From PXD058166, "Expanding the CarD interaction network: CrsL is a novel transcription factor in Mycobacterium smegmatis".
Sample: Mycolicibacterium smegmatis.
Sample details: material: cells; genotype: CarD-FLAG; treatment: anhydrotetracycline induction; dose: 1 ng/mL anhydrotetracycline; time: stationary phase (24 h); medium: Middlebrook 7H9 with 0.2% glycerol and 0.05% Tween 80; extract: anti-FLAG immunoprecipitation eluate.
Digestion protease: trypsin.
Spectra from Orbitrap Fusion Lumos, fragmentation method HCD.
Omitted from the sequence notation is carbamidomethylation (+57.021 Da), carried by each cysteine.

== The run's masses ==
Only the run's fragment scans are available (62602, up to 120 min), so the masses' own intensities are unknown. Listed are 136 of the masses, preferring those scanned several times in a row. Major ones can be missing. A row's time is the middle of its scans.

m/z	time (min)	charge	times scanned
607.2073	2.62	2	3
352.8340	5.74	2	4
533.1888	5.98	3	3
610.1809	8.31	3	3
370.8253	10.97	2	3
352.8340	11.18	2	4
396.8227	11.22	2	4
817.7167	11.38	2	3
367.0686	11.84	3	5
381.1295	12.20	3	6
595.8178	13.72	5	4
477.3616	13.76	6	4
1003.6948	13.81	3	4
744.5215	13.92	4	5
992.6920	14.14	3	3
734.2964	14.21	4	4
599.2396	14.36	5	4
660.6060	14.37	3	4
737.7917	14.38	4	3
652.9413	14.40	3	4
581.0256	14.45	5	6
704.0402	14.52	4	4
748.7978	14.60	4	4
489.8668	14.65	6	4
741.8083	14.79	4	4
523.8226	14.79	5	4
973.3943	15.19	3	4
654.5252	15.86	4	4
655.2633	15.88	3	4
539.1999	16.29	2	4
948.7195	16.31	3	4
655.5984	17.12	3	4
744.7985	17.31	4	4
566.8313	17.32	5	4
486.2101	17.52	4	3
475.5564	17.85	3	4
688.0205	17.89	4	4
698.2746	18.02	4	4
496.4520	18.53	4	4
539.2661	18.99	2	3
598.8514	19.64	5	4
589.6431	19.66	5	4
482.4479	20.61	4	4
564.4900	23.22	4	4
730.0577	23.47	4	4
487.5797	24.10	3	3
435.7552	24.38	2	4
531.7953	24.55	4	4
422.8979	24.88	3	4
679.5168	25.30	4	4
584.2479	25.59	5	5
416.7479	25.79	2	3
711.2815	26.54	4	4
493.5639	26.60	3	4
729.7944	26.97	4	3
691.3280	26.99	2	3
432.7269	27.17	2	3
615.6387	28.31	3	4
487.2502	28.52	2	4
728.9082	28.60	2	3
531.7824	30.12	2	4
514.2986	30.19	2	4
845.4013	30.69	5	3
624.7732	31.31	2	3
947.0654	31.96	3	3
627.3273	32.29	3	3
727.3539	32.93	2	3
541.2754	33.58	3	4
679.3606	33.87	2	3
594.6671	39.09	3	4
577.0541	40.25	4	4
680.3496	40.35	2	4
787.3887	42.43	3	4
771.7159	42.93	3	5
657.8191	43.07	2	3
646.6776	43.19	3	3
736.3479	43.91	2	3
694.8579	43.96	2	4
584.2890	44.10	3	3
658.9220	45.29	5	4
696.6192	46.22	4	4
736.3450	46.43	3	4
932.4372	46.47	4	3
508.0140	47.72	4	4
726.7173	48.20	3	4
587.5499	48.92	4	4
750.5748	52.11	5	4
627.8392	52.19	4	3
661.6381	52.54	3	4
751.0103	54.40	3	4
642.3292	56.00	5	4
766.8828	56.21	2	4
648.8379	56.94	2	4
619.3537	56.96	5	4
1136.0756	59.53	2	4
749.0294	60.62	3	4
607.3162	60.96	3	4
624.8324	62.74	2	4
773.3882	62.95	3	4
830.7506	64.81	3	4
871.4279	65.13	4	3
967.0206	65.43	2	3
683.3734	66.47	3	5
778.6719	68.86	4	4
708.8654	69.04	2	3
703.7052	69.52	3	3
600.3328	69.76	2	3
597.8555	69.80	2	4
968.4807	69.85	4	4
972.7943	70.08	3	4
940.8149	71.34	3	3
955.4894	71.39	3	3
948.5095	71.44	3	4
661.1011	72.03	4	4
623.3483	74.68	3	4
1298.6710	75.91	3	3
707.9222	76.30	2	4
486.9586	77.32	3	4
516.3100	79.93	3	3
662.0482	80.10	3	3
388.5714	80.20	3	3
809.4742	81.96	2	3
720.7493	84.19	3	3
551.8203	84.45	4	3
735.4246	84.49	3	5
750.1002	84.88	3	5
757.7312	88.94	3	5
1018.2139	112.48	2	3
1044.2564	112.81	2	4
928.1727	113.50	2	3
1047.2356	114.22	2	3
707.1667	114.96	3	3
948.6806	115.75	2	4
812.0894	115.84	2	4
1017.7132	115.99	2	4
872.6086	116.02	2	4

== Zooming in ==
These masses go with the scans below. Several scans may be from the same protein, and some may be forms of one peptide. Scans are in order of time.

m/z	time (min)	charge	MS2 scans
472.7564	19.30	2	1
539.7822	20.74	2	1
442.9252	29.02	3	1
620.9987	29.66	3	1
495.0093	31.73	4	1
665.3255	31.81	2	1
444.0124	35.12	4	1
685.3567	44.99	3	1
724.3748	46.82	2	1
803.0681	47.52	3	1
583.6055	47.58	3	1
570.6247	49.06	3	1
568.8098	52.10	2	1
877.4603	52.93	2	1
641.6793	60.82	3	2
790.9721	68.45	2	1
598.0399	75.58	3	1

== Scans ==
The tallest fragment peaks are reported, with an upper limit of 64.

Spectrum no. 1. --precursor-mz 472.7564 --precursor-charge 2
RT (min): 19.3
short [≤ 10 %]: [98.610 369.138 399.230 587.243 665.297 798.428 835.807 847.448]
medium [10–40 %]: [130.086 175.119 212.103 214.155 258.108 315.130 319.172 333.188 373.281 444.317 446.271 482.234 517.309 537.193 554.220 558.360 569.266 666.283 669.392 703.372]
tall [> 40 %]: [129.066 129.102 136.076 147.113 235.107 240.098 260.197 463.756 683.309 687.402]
Identified fragments: 147.113 y1 +K | 260.197 y2 +L | 373.281 y3 +L | 444.317 y4 +A | 558.360 y5 +N | 687.402 y6 +E | 258.108 b2 +EQ | 129.102 y1-H2O | 130.086 y1-NH3 | 669.392 y6-H2O | 798.428 y7-NH3 | 399.230 y7-H2O^2 | 240.098 b2-H2O | 369.138 b3-H2O | 554.220 b5-H2O | 315.130 ENA internal
Suggested sequence: EQENALLK (near certain)
From: Guanylate cyclase (MSMEI_5077, I7GDQ2)
Probable co-eluting peptide: DFNSYGSR [z=2] - 175.119 y1 | 319.172 y3 | 482.234 y4 | 569.266 y5 | 683.309 y6

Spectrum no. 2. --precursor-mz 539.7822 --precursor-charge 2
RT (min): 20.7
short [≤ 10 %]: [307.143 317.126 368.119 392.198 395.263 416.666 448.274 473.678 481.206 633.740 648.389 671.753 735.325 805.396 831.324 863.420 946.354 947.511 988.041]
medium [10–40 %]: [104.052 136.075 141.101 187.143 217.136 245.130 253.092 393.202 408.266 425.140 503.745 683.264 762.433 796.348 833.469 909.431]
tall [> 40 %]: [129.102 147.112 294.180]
Identified fragments: 147.112 y1 +K | 448.274 y4 +SLT | 648.389 y6 +TV | 762.433 y7 +N | 833.469 y8 +A | 947.511 y9 +N | 317.126 b3 +MNA | 129.102 y1-H2O | 104.052 immonium M
Suggested sequence: MNANTVSLTK (near certain)
From: Guanylate cyclase (MSMEI_5077, I7GDQ2)
Probable co-eluting peptide: APILSDSSCK [z=2] - 307.143 y2 | 395.263 b4 | 481.206 y4 | 683.264 y6 | 796.348 y7 | 909.431 y8

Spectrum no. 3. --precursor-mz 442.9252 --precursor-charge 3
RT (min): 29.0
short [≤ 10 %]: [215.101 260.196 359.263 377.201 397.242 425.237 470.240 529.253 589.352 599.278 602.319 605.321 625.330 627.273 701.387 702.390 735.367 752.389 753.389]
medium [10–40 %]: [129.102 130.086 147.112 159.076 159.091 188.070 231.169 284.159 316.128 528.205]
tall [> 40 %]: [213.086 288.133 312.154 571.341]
Identified fragments: 147.112 y1 +K | 377.201 y3 +TE | 589.352 y5 +LV | 215.101 b2 +DV | 625.330 b6 | 129.102 y1-H2O | 130.086 y1-NH3 | 571.341 y5-H2O
Suggested sequence: DVKPANILVTEK (very likely)
From: non-specific serine/threonine protein kinase (MSMEI_5361, I7G7W9)

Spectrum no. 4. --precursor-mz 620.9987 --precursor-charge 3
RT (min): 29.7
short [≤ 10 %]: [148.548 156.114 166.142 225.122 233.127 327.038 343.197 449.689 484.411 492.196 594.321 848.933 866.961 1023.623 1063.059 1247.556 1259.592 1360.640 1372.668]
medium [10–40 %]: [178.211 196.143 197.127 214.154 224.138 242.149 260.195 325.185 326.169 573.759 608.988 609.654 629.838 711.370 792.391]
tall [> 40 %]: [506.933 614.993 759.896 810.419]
Identified fragments: 260.195 y2 +LK | 594.321 y10^2 | 629.838 y11^2 +A | 711.370 y12^2 +Y | 759.896 y13^2 +P | 506.933 y13^3 | 810.419 y14^2 +T | 866.961 y15^2 +L | 242.149 b2 +QL | 343.197 b3 +T | 224.138 b2-H2O | 225.122 b2-NH3 | 325.185 b3-H2O | 326.169 b3-NH3 | 792.391 b14-H2O^2 | 848.933 b15-H2O^2 | 214.154 a2 | 614.993 parent-H2O^3
Suggested sequence: QLTPYASREQENALLK (very likely)
From: Guanylate cyclase (MSMEI_5077, I7GDQ2)

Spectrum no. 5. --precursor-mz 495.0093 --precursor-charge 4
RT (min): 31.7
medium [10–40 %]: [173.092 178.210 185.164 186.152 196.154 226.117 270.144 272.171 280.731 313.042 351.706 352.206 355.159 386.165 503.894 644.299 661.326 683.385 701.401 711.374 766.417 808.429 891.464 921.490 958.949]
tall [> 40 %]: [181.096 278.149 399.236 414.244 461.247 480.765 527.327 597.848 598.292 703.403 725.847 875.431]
Identified fragments: 272.171 y2 +PR | 414.244 y4 +AA | 527.327 y5 +I | 921.490 b9 | 461.247 b9^2 | 661.326 b13^2 | 725.847 b14^2 +E | 399.236 RIE internal
Suggested sequence: HRIELGSGALGDDEIAAPR (very likely)
From: Urease accessory protein UreD (MSMEI_3537, I7FEV3)

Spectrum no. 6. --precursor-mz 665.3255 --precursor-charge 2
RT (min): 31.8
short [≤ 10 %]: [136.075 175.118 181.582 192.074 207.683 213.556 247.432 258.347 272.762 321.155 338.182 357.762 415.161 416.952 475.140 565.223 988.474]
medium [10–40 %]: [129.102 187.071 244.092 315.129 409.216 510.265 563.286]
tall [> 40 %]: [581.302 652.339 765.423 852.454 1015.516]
Identified fragments: 175.118 y1 +R | 338.182 y2 +Y | 409.216 y3 +A | 510.265 y4 +T | 581.302 y5 +A | 652.339 y6 +A | 765.423 y7 +L | 852.454 y8 +S | 1015.516 y9 +Y | 187.071 b2 +AD | 315.129 b3 +Q | 565.223 b5 +YS | 321.155 y2-NH3 | 563.286 y5-H2O | 244.092 DQ internal | 136.075 immonium Y
Suggested sequence: ADQYSLAATAYR (near certain)
From: non-specific serine/threonine protein kinase (MSMEI_5361, I7G7W9)

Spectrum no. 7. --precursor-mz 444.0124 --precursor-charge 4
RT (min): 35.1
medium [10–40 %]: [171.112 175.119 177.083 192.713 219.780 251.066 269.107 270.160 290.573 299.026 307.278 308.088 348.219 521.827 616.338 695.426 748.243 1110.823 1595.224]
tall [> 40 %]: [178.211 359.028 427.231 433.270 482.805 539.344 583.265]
Identified fragments: 175.119 y1 +R | 695.426 y6 | 348.219 y6^2 | 433.270 y8^2 +AV | 482.805 y9^2 +V | 539.344 y10^2 +I | 269.107 b2 +MH | 583.265 b5 +SQV | 171.112 VA internal
Suggested sequence: MHSQVLIVAVPGRLPR (very likely)
From: Urease accessory protein UreD (MSMEI_3537, I7FEV3)

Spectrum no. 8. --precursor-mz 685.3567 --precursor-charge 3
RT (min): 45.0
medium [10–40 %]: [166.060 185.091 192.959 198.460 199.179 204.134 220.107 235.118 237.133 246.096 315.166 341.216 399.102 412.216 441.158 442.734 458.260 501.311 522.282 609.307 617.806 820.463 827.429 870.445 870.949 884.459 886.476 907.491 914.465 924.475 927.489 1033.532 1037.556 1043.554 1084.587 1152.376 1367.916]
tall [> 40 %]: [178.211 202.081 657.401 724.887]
Identified fragments: 204.134 y2 +GK | 924.475 y9 | 1037.556 y10 +L | 724.887 y14^2 | 870.445 y17^2 +SGF | 202.081 b2 +SN | 315.166 b3 +L | 341.216 VQL internal | 412.216 PSVQ internal | 870.949 y17^2 isotope
Suggested sequence: SNLSGFPSVQLGGSYLKDGK (very likely)
From: non-specific serine/threonine protein kinase (MSMEI_5361, I7G7W9)

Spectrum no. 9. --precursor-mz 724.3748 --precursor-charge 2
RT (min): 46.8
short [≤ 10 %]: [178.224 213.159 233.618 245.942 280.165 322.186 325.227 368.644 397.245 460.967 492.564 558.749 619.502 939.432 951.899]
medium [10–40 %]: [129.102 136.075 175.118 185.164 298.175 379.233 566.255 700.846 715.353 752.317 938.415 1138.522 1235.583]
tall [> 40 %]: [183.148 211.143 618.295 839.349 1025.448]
Identified fragments: 175.118 y1 +R | 322.186 y2 +F | 566.255 y4 +DE | 752.317 y6 +AD | 839.349 y7 +S | 938.415 y8 +V | 1025.448 y9 +S | 1138.522 y10 +I | 1235.583 y11 +P | 618.295 y11^2 | 213.159 b2 +VL | 185.164 a2 | 183.148 LP-CO internal | 211.143 LP internal | 280.165 PIS-H2O internal | 298.175 PIS internal | 397.245 PISV internal
Suggested sequence: VLPISVSADDEFR (near certain)
From: non-specific serine/threonine protein kinase (MSMEI_5361, I7G7W9)

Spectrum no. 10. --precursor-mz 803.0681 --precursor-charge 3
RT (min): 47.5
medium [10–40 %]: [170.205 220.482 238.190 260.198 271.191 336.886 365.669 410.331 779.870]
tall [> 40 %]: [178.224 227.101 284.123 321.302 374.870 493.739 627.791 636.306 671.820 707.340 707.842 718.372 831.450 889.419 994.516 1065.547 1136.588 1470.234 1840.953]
Identified fragments: 260.198 y2 +LK | 1065.547 y9 | 1136.588 y10 +A | 889.419 b15^2
Suggested sequence: QCQQLQTAIAEAEQRGELALK with a sodium ion in place of a proton (+21.982 Da) (unlocalised) (long shot)

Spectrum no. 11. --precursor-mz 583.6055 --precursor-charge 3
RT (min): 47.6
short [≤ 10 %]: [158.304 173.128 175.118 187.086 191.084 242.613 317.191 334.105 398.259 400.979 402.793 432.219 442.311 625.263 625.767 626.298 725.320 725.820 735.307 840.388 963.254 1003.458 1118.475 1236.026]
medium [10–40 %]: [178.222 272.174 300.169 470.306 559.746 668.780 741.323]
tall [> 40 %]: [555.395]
Identified fragments: 175.118 y1 +R | 317.191 y3 +AA | 432.219 y4 +D | 626.298 y6 +GH | 741.323 y7 +D | 840.388 y8 +V | 1003.458 y9 +Y | 1118.475 y10 +D | 559.746 y10^2 | 625.263 y11^2 +M | 668.780 y12^2 +S | 725.320 y13^2 +I | 300.169 b2 +LW | 272.174 a2 | 334.105 SMD internal | 625.767 y11^2 isotope | 725.820 y13^2 isotope
Suggested sequence: LWISMDYVDGHDAAR (near certain)
From: non-specific serine/threonine protein kinase (MSMEI_5361, I7G7W9)

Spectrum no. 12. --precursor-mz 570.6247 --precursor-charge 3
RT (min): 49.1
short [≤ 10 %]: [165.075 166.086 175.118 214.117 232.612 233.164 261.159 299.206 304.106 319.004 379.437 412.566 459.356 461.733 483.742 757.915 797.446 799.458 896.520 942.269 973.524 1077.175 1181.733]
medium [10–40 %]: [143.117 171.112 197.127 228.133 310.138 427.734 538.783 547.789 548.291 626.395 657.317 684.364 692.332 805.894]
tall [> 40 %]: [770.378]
Identified fragments: 175.118 y1 +R | 427.734 y7^2 | 692.332 y12^2 | 770.378 y14^2 +GV | 805.894 y15^2 +A | 171.112 b2 +VA | 228.133 b3 +G | 143.117 a2 | 214.117 AAA internal
Suggested sequence: VAGVADDLDRYFAAAR (very likely)
From: 5-methyltetrahydropteroyltriglutamate--homocysteine methyltransferase (metE, A0R6Q9)

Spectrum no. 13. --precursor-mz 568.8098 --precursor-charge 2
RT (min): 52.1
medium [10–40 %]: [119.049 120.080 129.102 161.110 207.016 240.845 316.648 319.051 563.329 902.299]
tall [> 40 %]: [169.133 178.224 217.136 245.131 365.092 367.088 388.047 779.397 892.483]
Identified fragments: 563.329 y5 | 779.397 y7 +TD | 892.483 y8 +L | 245.131 b2 +IM | 217.136 a2 | 120.080 immonium F
Suggested sequence: IMLTDFGIAR (very likely)
From: non-specific serine/threonine protein kinase (MSMEI_5361, I7G7W9)

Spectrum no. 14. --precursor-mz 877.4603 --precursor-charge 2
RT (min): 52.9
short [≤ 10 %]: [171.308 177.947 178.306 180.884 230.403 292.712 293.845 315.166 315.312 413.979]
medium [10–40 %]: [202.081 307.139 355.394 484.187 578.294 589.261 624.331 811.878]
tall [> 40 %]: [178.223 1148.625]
Relative to scan 8, this peptide measures about 300.14 Da lighter. Recurring here: that scan's b2 and b3. Shifted by that mass: scan 8's y9 to 624.331 (y6 here).
Identified fragments: 624.331 y6 | 1148.625 y11 | 202.081 b2 +SN | 315.166 b3 +L | 589.261 b6-NH3
Suggested sequence: SNLSGFPSVQLGGSYLK (very likely)
From: non-specific serine/threonine protein kinase (MSMEI_5361, I7G7W9)

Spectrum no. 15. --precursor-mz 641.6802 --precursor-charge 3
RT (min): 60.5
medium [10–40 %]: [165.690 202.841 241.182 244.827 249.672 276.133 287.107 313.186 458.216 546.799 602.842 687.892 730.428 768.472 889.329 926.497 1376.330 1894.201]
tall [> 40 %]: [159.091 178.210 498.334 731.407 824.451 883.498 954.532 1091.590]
Identified fragments: 498.334 y4 | 249.672 y4^2 | 768.472 y8 | 883.498 y9 +D | 954.532 y10 +A | 1091.590 y11 +H | 602.842 y12^2 +L | 687.892 y14^2 +GL | 731.407 y15^2 +S | 824.451 y16^2 +W | 926.497 y18^2 +GF | 276.133 b3 +AGF | 159.091 immonium W
Suggested sequence: AGFWSGLLHADAAGAPLLR (near certain)
From: Urease accessory protein UreD (MSMEI_3537, I7FEV3)

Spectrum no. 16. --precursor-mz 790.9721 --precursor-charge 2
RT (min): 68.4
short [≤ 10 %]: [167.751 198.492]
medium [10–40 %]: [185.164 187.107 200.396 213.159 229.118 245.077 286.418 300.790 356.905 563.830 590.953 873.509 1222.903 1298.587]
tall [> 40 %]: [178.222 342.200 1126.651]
Identified fragments: 873.509 y9 | 1126.651 y12 +PGV | 563.830 y12^2 | 213.159 b2 +LV | 342.200 b3 +E | 185.164 a2 | 187.107 VS internal | 229.118 VE internal
Suggested sequence: LVELPGVVSVVLGGSR (very likely)
From: Polymerase nucleotidyl transferase domain-containing protein (MSMEI_3923, I7GB63)

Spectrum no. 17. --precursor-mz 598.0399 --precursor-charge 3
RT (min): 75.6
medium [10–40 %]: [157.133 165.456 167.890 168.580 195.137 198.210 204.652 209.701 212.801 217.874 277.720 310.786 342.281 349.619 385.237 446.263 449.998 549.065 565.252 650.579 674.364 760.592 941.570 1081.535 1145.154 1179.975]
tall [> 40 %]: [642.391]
Identified fragments: 446.263 y4 | 642.391 y6 +PV | 941.570 y9 +SVL | 157.133 a2
Suggested sequence: ALVGVGQLISVLPVGLTR (toss-up)
From: Oxidoreductase (MSMEG_5719, A0R464), if the peptide is right

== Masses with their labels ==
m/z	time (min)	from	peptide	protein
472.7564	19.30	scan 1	EQENALLK	Guanylate cyclase (I7GDQ2)
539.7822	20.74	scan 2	MNANTVSLTK	Guanylate cyclase (I7GDQ2)
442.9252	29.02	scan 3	DVKPANILVTEK	non-specific serine/threonine protein kinase (I7G7W9)
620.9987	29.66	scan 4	QLTPYASREQENALLK	Guanylate cyclase (I7GDQ2)
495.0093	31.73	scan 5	HRIELGSGALGDDEIAAPR	Urease accessory protein UreD (I7FEV3)
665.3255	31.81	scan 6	ADQYSLAATAYR	non-specific serine/threonine protein kinase (I7G7W9)
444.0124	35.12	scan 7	MHSQVLIVAVPGRLPR	Urease accessory protein UreD (I7FEV3)
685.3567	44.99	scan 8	SNLSGFPSVQLGGSYLKDGK	non-specific serine/threonine protein kinase (I7G7W9)
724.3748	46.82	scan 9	VLPISVSADDEFR	non-specific serine/threonine protein kinase (I7G7W9)
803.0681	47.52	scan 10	QCQQLQTAIAEAEQRGELALK plus a sodium ion in place of a proton (+21.982 Da), site not determined (only a guess)	-
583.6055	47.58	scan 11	LWISMDYVDGHDAAR	non-specific serine/threonine protein kinase (I7G7W9)
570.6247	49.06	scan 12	VAGVADDLDRYFAAAR	metE
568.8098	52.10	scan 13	IMLTDFGIAR	non-specific serine/threonine protein kinase (I7G7W9)
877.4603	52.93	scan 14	SNLSGFPSVQLGGSYLK	non-specific serine/threonine protein kinase (I7G7W9)
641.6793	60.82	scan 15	AGFWSGLLHADAAGAPLLR	Urease accessory protein UreD (I7FEV3)
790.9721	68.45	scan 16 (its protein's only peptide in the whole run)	LVELPGVVSVVLGGSR	Polymerase nucleotidyl transferase domain-containing protein (I7GB63) (rests on one peptide)
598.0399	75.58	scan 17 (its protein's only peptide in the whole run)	ALVGVGQLISVLPVGLTR (uncertain)	Oxidoreductase (A0R464), if the peptide is right (rests on one peptide)

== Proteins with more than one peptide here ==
- Scans 1, 2 and 4: 3 peptides of Guanylate cyclase (MSMEI_5077, I7GDQ2). These scans cover residues 1-10 and 102-117 of its 231 residues.
- Scans 3, 6, 8, 9, 11, 13 and 14: 7 peptides of non-specific serine/threonine protein kinase (MSMEI_5361, I7G7W9). These scans cover residues 74-86, 117-131, 169-180, 187-196, 231-242 and 582-601 of its 650 residues.
- Scans 5, 7 and 15: 3 peptides of Urease accessory protein UreD (MSMEI_3537, I7FEV3). These scans cover residues 2-17 and 136-173 of its 213 residues.